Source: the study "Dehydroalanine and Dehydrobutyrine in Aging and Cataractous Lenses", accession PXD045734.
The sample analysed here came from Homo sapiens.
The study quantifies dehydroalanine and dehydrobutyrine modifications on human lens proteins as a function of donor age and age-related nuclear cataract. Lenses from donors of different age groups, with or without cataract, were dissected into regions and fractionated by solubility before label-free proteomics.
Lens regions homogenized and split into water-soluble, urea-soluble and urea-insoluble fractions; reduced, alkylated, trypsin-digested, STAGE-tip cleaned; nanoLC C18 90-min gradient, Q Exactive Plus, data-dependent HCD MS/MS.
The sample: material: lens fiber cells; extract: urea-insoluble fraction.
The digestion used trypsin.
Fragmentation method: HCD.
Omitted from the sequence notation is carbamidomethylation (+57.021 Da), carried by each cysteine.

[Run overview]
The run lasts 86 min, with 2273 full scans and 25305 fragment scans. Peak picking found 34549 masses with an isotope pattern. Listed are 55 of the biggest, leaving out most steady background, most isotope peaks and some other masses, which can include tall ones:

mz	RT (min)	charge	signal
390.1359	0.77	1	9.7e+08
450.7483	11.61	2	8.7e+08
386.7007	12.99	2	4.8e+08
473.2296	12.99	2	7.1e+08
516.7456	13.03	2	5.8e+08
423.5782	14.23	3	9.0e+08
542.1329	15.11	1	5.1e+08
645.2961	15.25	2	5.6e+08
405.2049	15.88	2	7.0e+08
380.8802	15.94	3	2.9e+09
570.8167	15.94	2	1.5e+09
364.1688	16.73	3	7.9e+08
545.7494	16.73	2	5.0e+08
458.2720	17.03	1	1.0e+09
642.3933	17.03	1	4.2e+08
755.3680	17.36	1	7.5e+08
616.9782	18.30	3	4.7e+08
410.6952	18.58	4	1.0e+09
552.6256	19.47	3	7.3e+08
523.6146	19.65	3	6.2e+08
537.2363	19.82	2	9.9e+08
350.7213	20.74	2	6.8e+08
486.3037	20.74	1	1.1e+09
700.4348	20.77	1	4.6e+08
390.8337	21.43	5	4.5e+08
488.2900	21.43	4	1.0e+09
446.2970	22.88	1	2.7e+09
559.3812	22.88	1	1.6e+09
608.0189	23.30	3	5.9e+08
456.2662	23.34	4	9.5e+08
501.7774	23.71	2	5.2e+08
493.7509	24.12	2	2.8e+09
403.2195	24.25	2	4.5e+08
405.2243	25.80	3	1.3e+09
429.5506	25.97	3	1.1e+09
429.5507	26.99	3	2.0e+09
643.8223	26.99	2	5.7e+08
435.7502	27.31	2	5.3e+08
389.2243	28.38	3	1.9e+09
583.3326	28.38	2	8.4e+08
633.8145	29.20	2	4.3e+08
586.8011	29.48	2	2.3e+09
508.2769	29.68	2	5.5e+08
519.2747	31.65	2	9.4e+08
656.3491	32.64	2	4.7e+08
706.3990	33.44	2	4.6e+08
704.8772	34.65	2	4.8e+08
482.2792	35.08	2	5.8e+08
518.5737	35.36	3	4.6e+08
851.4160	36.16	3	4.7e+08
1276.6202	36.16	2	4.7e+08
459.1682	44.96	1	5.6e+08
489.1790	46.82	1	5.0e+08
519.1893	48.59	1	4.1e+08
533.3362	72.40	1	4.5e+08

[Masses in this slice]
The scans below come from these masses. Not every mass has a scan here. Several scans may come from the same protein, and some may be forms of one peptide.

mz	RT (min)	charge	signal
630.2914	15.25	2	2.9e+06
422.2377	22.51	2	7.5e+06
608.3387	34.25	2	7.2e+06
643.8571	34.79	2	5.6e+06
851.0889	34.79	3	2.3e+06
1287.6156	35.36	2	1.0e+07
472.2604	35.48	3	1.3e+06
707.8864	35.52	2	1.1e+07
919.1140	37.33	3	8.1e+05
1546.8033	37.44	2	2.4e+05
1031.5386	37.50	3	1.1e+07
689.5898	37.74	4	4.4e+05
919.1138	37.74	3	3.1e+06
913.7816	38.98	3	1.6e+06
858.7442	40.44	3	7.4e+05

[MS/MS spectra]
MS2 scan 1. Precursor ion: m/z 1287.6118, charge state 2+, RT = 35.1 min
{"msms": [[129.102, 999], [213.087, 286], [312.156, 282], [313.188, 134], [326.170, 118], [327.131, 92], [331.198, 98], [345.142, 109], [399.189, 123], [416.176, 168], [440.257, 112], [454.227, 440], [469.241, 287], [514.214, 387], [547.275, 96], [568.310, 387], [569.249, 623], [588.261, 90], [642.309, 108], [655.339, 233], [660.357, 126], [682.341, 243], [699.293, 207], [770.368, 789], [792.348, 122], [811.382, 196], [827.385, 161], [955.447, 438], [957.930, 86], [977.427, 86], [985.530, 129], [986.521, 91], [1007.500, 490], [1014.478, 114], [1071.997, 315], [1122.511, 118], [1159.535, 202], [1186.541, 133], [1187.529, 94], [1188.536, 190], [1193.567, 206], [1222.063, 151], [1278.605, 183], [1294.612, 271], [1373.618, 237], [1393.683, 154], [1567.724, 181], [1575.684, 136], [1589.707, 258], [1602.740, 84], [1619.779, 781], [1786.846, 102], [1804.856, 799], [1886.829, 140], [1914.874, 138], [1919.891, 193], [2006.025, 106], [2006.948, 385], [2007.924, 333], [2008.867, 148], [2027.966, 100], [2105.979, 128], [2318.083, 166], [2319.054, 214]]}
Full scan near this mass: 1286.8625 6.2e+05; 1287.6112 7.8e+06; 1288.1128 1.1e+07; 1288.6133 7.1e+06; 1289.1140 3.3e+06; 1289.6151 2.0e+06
Ranking: {"GAKPDVSNGQPEVTGEPVELNTQAL, carrying an aluminium ion in place of three protons (+23.958 Da) at an undetermined site": "40%"}
From: Lens fiber major intrinsic protein (MIP, P30301), if the peptide is right
Peaks accounted for: y3-H2O 313.188, y3 331.198, b5 469.241, b6 568.310, b7 655.339, b21++ 1071.997, b22++ 1122.511, b23++ 1186.541, b24++ 1222.063, prec-H2O++ 1278.605, y15-H2O 1602.740, b18 1786.846, y18 1919.891, y19 2006.948, y20 2105.979, y22 2318.083

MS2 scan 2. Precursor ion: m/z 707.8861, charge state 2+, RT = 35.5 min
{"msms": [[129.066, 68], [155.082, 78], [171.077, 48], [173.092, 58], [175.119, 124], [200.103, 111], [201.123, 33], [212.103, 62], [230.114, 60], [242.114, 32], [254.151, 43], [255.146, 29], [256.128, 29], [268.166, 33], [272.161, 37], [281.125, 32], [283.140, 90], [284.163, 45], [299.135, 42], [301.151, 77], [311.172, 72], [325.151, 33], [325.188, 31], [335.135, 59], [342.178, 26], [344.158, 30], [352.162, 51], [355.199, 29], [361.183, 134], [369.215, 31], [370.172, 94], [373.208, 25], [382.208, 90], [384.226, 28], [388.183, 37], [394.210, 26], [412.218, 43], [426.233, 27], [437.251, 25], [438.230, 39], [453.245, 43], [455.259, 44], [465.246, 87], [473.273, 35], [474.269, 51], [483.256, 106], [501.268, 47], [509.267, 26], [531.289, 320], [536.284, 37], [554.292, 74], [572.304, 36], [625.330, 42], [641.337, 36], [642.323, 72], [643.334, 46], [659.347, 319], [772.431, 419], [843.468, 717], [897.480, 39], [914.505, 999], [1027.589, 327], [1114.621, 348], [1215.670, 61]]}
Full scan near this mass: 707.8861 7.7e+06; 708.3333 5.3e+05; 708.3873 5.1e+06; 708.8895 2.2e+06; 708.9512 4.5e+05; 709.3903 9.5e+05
Ranking: {"AGATSLAALQGLGER": "99%"}
From: Filensin (BFSP1, Q12934)
Peaks accounted for: b2 129.066, int. AT-H2O 155.082, int. AT 173.092, y1 175.119, b3 200.103, int. SL 201.123, int. GAT-H2O 212.103, int. GAT 230.114, int. SLA-H2O 254.151, int. SLA 272.161, b4-H2O 283.140, b4 301.151, y3-NH3 344.158, y3 361.183, b5-H2O 370.172, int. ATSL 373.208, int. AALQ 384.226, b5 388.183, a6 473.273, y4 474.269, b6-H2O 483.256, b6 501.268, y5 531.289, b7-H2O 554.292, b7 572.304, b8-H2O 625.330, y6-H2O 641.337, y6-NH3 642.323, y6 659.347, y7 772.431, y8 843.468, y9-NH3 897.480, y9 914.505, y10 1027.589, y11 1114.621, y12 1215.670

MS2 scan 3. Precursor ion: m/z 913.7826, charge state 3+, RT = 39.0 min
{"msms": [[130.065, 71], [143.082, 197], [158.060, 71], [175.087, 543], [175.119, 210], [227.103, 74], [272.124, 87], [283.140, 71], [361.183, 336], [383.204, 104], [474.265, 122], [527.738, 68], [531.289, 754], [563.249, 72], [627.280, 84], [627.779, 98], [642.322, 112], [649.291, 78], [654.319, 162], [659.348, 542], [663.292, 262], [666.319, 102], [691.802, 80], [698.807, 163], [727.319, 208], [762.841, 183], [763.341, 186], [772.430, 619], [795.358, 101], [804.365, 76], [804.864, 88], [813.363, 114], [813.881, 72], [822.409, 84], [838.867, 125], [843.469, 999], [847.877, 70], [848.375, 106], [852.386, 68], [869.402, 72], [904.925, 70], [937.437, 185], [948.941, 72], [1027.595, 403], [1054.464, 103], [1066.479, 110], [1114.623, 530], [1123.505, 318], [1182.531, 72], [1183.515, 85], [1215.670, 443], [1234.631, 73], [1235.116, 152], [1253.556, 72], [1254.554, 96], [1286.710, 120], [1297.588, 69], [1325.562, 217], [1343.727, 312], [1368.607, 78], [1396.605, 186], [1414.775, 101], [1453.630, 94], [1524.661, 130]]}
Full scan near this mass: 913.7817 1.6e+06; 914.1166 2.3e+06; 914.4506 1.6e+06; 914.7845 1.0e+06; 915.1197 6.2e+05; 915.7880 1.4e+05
Relative to scan 2, this peptide measures about 1324.57 Da heavier. Shared peaks include scan 2's y4, y5, y6, y7, y8, y10, y11 and y12. Moved by the same mass: scan 2's b2 to 1453.630 (b14 here), b3 to 1524.661 (b15 here).
Ranking: {"AAEPERPADEGW[Oxidation]AGATSLAALQGLGER": "90%"}
From: Filensin (BFSP1, Q12934)
Peaks accounted for: b2 143.082, y1 175.119, int. EP 227.103, b3 272.124, y3 361.183, int. PER 383.204, y4 474.265, y5 531.289, y6-NH3 642.322, b6 654.319, y6 659.348, b12++ 663.292, int. PERPAD 666.319, b13++ 698.807, b14++ 727.319, b15++ 762.841, b15++ isotope 763.341, y7 772.430, b16-H2O++ 804.365, b16-H2O++ isotope 804.864, b16++ 813.363, b8 822.409, y8 843.469, b17-H2O++ 847.877, b17-H2O++ isotope 848.375, b9 937.437, b19++ 948.941, y10 1027.595, b10 1066.479, y11 1114.623, b11 1123.505, y12 1215.670, y13 1286.710, y14 1343.727, b13 1396.605, y15 1414.775, b14 1453.630, b15 1524.661

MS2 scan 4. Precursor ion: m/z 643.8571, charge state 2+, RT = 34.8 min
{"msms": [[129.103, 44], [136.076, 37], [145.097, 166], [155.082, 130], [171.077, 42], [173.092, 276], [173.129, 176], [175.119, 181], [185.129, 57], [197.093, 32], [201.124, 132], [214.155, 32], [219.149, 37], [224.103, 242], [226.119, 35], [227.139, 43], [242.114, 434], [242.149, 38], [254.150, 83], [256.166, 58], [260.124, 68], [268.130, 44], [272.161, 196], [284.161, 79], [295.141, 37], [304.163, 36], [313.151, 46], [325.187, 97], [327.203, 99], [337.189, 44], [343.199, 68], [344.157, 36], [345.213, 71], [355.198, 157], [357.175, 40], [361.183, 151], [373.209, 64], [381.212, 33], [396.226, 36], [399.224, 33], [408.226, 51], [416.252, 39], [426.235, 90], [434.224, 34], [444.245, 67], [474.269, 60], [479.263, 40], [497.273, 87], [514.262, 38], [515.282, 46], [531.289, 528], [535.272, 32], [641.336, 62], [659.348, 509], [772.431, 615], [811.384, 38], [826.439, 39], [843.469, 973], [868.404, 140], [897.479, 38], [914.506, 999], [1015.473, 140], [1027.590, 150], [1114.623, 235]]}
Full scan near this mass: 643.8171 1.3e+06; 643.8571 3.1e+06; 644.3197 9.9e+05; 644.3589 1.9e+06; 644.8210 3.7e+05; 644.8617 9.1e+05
Compared with scan 2, this peptide measures about 128.06 Da lighter. Recurring here: that scan's y4, y5, y6, y7, y8, y9, y10 and y11. Moved by the same mass: that scan's b4 to 173.092 (b2 here), b5 to 260.124 (b3 here), b6 to 373.209 (b4 here), b7 to 444.245 (b5 here).
Ranking: {"ATSLAALQGLGER": "99%"}
From: Filensin (BFSP1, Q12934)
Peaks accounted for: a2 145.097, b2-H2O 155.082, b2 173.092, int. SL-CO 173.129, y1 175.119, int. LA 185.129, int. SL 201.124, int. LQ-CO 214.155, b3-H2O 242.114, int. LQ 242.149, int. SLA-H2O 254.150, int. LAA 256.166, b3 260.124, int. SLA 272.161, y2 304.163, int. SLAA 343.199, y3-NH3 344.157, a4 345.213, b4-H2O 355.198, int. GLGE 357.175, y3 361.183, b4 373.209, a5 416.252, b5-H2O 426.235, b5 444.245, y4 474.269, b6-H2O 497.273, y5-NH3 514.262, b6 515.282, y5 531.289, y6-H2O 641.336, y6 659.348, y7 772.431, y8-NH3 826.439, y8 843.469, y9-NH3 897.479, y9 914.506, y10 1027.590, y11 1114.623

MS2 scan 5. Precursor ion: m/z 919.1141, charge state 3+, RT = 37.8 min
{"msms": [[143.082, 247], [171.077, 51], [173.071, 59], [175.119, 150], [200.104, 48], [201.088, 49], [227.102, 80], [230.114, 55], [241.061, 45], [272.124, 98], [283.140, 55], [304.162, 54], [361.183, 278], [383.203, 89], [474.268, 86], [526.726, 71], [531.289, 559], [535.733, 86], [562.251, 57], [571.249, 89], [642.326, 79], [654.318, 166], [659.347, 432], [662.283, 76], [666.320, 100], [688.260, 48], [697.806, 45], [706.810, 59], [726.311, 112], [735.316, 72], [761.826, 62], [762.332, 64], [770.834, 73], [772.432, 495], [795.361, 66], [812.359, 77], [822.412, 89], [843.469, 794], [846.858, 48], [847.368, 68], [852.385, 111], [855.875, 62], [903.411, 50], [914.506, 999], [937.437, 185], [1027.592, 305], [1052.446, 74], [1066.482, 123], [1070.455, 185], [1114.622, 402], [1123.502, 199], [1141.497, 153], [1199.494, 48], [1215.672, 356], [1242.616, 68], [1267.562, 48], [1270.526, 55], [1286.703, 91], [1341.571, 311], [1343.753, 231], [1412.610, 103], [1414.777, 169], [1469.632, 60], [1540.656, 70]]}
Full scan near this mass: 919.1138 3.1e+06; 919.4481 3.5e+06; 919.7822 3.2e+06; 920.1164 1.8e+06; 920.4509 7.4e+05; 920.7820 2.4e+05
Compared with scan 3, this peptide measures about 15.99 Da heavier. The peaks in common include that scan's y6, y7, y8, y10, y11, y12, y13 and y15. Shifted by that mass, divided by the ion's charge: that scan's b13 to 1412.610, b13++ to 706.810, b14 to 1469.632, b14++ to 735.316, b15 to 1540.656.
Ranking: {"AAEPERPADEGW[Dioxidation]AGATSLAALQGLGER": "90%"}
From: Filensin (BFSP1, Q12934)
Peaks accounted for: b2 143.082, y1 175.119, int. AGA 200.104, int. AE 201.088, int. EP 227.102, int. GAT 230.114, b3 272.124, y2 304.162, y3 361.183, int. PER 383.203, y4 474.268, y5 531.289, b11++ 562.251, y6-NH3 642.326, b6 654.318, y6 659.347, b12-H2O++ 662.283, int. PERPAD 666.320, int. PADEGW[Dioxidation] 688.260, b13-H2O++ 697.806, b13++ 706.810, b14-H2O++ 726.311, b14++ 735.316, b15-H2O++ 761.826, b15-H2O++ isotope 762.332, b15++ 770.834, y7 772.432, b16-H2O++ 812.359, b8 822.412, y8 843.469, b17-H2O++ 855.875, y9 914.506, b9 937.437, y10 1027.592, b10 1066.482, y11 1114.622, b11 1123.502, y12 1215.672, y24++ 1242.616, y13 1286.703, b12 1341.571, b13 1412.610, y15 1414.777, b14 1469.632, b15 1540.656

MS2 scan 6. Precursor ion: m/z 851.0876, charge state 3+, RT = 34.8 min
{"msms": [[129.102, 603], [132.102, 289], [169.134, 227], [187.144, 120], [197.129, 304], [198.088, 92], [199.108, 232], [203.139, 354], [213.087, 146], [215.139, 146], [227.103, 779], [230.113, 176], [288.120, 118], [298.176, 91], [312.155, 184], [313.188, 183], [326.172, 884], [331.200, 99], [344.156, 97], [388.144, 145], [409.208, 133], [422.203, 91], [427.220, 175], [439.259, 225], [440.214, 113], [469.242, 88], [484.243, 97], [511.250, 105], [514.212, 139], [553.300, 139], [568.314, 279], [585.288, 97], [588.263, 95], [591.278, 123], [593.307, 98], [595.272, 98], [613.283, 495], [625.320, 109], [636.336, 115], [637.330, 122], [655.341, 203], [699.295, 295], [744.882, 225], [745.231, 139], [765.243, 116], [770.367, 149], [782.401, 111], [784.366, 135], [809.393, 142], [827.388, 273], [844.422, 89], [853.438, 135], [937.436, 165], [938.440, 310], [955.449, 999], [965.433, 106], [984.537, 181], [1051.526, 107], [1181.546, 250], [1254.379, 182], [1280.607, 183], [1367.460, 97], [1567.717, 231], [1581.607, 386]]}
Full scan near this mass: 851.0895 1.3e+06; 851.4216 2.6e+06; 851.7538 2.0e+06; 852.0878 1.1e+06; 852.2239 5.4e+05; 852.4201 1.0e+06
Ranking: {"GAKPDVSN[Deamidated]GQPEVTGEPVELNTQAL": "99%"}
From: Lens fiber major intrinsic protein (MIP, P30301)
Peaks accounted for: y1 132.102, y2 203.139, int. TGE 288.120, int. PDV 312.155, y3-H2O 313.188, int. PEV 326.172, y3 331.200, int. NTQ 344.156, int. SN[Deamidated]GQ 388.144, int. PEVT 427.220, int. PVEL 439.259, b5 469.242, int. PEVTG 484.243, int. PDVSN[Deamidated] 514.212, int. PVELN 553.300, b6 568.314, b12++ 591.278, int. PEVTGE 613.283, b7-H2O 637.330, b7 655.341, b8 770.367, b16++ 784.366, b9 827.388, b10-H2O 937.436, b19-NH3++ 938.440, b10 955.449, y9 984.537, b12 1181.546, b13 1280.607, b16 1567.717

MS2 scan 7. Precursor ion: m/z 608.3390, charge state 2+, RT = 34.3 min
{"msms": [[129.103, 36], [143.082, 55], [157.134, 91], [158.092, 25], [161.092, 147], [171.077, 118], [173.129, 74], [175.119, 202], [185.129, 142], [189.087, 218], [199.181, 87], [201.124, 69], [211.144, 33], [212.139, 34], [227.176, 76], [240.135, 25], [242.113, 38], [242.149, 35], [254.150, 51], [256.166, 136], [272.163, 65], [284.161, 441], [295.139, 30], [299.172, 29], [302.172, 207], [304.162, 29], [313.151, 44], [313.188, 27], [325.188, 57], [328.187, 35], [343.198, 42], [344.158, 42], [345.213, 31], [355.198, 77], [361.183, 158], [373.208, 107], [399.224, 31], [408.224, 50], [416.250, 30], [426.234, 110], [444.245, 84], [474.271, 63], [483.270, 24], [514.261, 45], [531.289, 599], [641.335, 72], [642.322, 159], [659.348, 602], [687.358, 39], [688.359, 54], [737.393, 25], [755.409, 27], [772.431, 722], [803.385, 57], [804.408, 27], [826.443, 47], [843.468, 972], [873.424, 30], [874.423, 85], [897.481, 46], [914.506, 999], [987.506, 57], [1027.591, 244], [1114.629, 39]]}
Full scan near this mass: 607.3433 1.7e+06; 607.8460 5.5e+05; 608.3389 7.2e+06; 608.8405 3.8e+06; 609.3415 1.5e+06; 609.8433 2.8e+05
Relative to scan 4, this peptide measures about 71.04 Da lighter. Shared peaks include that scan's y4, y5, y6, y7, y8, y9, y10 and y11. Moved by the same mass: that scan's b3 to 189.087 (b2 here), b4 to 302.172 (b3 here), b5 to 373.208 (b4 here), b6 to 444.245 (b5 here).
Ranking: {"TSLAALQGLGER": "99%"}
From: Filensin (BFSP1, Q12934)
Peaks accounted for: int. AA 143.082, int. LA-CO 157.134, y1-NH3 158.092, a2 161.092, b2-H2O 171.077, int. SL-CO 173.129, y1 175.119, int. LA 185.129, b2 189.087, int. SL 201.124, int. LQ 242.149, int. SLA-H2O 254.150, int. LAA 256.166, int. SLA 272.163, b3-H2O 284.161, int. LQG 299.172, b3 302.172, y2 304.162, int. ALQ 313.188, int. SLAA 343.198, y3-NH3 344.158, a4 345.213, b4-H2O 355.198, y3 361.183, b4 373.208, a5 416.250, b5-H2O 426.234, b5 444.245, y4 474.271, y5-NH3 514.261, y5 531.289, y6-H2O 641.335, y6-NH3 642.322, y6 659.348, y7-NH3 755.409, y7 772.431, y8-NH3 826.443, y8 843.468, y9-NH3 897.481, y9 914.506, y10 1027.591, y11 1114.629

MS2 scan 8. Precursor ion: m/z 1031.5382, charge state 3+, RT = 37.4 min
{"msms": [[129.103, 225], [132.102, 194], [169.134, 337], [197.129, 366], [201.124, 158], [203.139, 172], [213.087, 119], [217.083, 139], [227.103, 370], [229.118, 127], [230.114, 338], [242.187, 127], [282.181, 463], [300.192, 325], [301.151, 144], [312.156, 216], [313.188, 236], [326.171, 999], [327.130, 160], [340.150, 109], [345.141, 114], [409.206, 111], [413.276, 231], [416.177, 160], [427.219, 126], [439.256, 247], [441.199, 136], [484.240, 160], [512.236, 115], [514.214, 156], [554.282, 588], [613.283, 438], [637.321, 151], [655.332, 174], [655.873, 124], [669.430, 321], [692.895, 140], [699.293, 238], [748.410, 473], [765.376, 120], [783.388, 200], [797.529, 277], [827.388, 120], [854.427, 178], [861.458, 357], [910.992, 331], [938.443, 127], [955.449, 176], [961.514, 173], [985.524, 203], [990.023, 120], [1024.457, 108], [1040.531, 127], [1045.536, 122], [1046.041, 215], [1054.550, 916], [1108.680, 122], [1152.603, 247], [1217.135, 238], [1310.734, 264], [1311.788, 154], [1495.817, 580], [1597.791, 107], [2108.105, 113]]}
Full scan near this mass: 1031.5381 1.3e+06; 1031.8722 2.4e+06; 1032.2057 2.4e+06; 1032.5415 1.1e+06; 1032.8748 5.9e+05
Ranking: {"LSVLKGAKPDVSN[Deamidated]GQPEVTGEPVELN[Deamidated]TQAL": "90%", "LSVLKGAKPDVSN[Deamidated]GQPEVTGEPVELNTQ[Deamidated]AL": "5%"}
Too few site-determining ions to place the modification firmly.
From: Lens fiber major intrinsic protein (MIP, P30301)
Fragments explained for the first candidate: y1 132.102, int. PV-CO 169.134, int. PV 197.129, b2 201.124, y2 203.139, int. PD 213.087, int. N[Deamidated]T 217.083, int. PE 227.103, int. EV 229.118, int. TQ 230.114, int. LK 242.187, b3-H2O 282.181, b3 300.192, int. TQA 301.151, int. PDV 312.156, y3-H2O 313.188, int. PEV 326.171, int. N[Deamidated]TQ-H2O 327.130, int. N[Deamidated]TQ 345.141, b4 413.276, int. N[Deamidated]TQA 416.177, int. PEVT 427.219, int. PVEL 439.256, int. PEVTG 484.240, int. PDVSN[Deamidated] 514.214, int. PVELN[Deamidated] 554.282, int. PEVTGE 613.283, int. PVELN[Deamidated]T 655.332, b13++ 655.873, b7 669.430, b15++ 748.410, b8 797.529, b17++ 861.458, b18++ 910.992, b19++ 961.514, y9 985.524, b20++ 990.023, b21-H2O++ 1045.536, b21-NH3++ 1046.041, b21++ 1054.550, b11 1108.680, b23++ 1152.603, b24++ 1217.135, b13 1310.734, b15 1495.817, y15 1597.791, b21 2108.105

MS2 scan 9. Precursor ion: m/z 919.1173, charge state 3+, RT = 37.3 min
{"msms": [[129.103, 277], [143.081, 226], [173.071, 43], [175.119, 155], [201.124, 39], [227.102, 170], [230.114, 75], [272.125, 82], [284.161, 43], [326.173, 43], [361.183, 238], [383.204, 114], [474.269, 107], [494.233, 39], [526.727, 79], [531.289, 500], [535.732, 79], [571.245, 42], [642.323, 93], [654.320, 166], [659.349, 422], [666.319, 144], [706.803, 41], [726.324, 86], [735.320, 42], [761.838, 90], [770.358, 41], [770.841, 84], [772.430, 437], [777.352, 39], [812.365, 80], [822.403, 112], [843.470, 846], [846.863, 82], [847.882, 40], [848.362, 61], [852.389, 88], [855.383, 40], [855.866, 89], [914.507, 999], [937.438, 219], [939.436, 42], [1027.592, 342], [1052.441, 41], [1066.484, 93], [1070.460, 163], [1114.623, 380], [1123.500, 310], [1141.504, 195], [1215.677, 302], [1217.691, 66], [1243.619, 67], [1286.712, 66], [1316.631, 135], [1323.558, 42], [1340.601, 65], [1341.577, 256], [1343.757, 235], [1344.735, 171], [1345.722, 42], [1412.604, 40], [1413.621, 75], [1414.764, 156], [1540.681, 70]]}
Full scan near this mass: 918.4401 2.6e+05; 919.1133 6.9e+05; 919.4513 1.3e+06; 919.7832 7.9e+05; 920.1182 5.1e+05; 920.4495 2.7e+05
Same precursor as scan 5 and at about the same time. Shared peaks include scan 5's y7, y8, y9, y10, y11, y12, y13 and y15.
Ranking: {"AAEPERPADEGW[Dioxidation]AGATSLAALQGLGER": "90%"}
From: Filensin (BFSP1, Q12934)
Peaks accounted for: b2 143.081, y1 175.119, int. SL 201.124, int. EP 227.102, int. GAT 230.114, b3 272.125, y3 361.183, int. PER 383.204, y4 474.269, y5 531.289, y6-NH3 642.323, b6 654.320, y6 659.349, int. PERPAD 666.319, b13++ 706.803, b14-H2O++ 726.324, b14++ 735.320, b15-H2O++ 761.838, b15++ 770.841, y7 772.430, b16-H2O++ 812.365, b8 822.403, y8 843.470, b17-H2O++ 855.866, y9 914.507, b9 937.438, y10 1027.592, b10 1066.484, y11 1114.623, b11 1123.500, y12 1215.677, y13 1286.712, b12-H2O 1323.558, b12 1341.577, b13 1412.604, y15 1414.764, b15 1540.681

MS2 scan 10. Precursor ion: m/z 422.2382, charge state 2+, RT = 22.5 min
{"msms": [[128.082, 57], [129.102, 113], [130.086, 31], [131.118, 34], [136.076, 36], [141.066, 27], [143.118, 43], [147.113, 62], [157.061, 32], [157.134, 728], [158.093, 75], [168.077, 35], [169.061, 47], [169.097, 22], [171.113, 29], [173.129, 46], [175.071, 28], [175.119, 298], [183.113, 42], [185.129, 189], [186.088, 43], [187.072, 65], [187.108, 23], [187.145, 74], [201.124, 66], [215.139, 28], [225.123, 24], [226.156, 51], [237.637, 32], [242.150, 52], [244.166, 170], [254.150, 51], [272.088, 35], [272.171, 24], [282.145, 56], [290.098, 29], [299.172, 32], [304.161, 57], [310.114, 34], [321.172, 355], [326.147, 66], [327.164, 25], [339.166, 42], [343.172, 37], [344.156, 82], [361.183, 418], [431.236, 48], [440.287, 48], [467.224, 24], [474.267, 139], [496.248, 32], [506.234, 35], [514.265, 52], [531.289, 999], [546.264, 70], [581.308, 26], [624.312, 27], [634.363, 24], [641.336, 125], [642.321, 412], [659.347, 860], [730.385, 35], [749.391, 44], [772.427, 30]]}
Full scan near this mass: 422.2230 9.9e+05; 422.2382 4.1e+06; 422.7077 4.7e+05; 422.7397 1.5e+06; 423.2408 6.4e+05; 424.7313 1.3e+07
Relative to scan 7, this peptide measures about 372.20 Da lighter. Shared peaks include that scan's y1, y2, y3, y4, y5, y6 and y7.
Ranking: {"ALQGLGER": "99%"}
From: Filensin (BFSP1, Q12934)
Peaks accounted for: int. GL-CO 143.118, a2 157.134, y1-NH3 158.093, int. GE-H2O 169.061, int. GL 171.113, y1 175.119, b2 185.129, int. QG 186.088, int. GE 187.072, y4++ 237.637, int. LQ 242.150, int. LQG 299.172, y2 304.161, y6-H2O++ 321.172, y3-H2O 343.172, y3-NH3 344.156, y3 361.183, y4 474.267, y5-NH3 514.265, y5 531.289, y6-H2O 641.336, y6-NH3 642.321, y6 659.347, y7 772.427

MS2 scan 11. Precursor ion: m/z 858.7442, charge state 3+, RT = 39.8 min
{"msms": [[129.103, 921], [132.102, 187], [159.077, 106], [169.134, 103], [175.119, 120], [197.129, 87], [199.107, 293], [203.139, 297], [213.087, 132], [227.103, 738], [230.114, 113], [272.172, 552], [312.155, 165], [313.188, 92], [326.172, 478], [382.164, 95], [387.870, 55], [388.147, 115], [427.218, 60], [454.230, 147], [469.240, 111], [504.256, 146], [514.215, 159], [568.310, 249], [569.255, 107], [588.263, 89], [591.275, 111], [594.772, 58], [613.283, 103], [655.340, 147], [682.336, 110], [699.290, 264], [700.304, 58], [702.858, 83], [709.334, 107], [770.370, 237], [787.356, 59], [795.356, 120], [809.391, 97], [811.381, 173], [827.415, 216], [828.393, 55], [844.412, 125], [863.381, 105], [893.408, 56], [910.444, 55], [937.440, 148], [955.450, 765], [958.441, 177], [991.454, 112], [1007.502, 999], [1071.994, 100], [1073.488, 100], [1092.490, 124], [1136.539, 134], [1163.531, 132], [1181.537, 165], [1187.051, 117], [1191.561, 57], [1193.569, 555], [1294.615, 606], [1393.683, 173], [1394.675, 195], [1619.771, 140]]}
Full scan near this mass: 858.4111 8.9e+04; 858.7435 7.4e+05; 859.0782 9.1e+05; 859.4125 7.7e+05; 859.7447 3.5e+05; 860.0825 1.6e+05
Ranking: {"GAKPDVSNGQPEVTGEPVELNTQAL, carrying an aluminium ion in place of three protons (+23.958 Da) at an undetermined site": "40%"}
From: Lens fiber major intrinsic protein (MIP, P30301), if the peptide is right
Peaks accounted for: y1 132.102, y2 203.139, y3-H2O 313.188, b5 469.240, b6 568.310, b7 655.340, b10-NH3 937.440, b19++ 958.441, b21++ 1071.994, b12-NH3 1163.531, y13 1394.675

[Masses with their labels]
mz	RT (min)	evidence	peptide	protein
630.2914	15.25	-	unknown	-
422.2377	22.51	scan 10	ALQGLGER	BFSP1
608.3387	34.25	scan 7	TSLAALQGLGER	BFSP1
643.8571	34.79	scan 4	ATSLAALQGLGER	BFSP1
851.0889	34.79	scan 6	GAKPDVSN[Deamidated]GQPEVTGEPVELNTQAL	MIP
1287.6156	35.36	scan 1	GAKPDVSNGQPEVTGEPVELNTQAL with an aluminium ion in place of three protons (+23.958 Da); the site is not settled (only a guess)	MIP, if the peptide is right
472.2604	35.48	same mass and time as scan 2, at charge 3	AGATSLAALQGLGER	BFSP1
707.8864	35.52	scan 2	AGATSLAALQGLGER	BFSP1
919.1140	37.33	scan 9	AAEPERPADEGW[Dioxidation]AGATSLAALQGLGER	BFSP1
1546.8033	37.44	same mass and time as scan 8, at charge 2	LSVLKGAKPDVSN[Deamidated]GQPEVTGEPVELN[Deamidated]TQAL (site uncertain)	MIP
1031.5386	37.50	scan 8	LSVLKGAKPDVSN[Deamidated]GQPEVTGEPVELN[Deamidated]TQAL (site uncertain)	MIP
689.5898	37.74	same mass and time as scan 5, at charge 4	AAEPERPADEGW[Dioxidation]AGATSLAALQGLGER	BFSP1
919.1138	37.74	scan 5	AAEPERPADEGW[Dioxidation]AGATSLAALQGLGER	BFSP1
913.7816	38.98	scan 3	AAEPERPADEGW[Oxidation]AGATSLAALQGLGER	BFSP1
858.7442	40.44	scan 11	GAKPDVSNGQPEVTGEPVELNTQAL plus an aluminium ion in place of three protons (+23.958 Da), site not determined (only a guess)	MIP, if the peptide is right

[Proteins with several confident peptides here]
- Scans 2, 3, 4, 5, 7, 9 and 10: 5 peptides of Filensin (BFSP1, Q12934). These scans cover residues 24-50 of its 665 residues.
- Scans 6 and 8: 2 peptides of Lens fiber major intrinsic protein (MIP, P30301). These scans cover residues 234-263 of its 263 residues. Scans 1 and 11 may belong here too.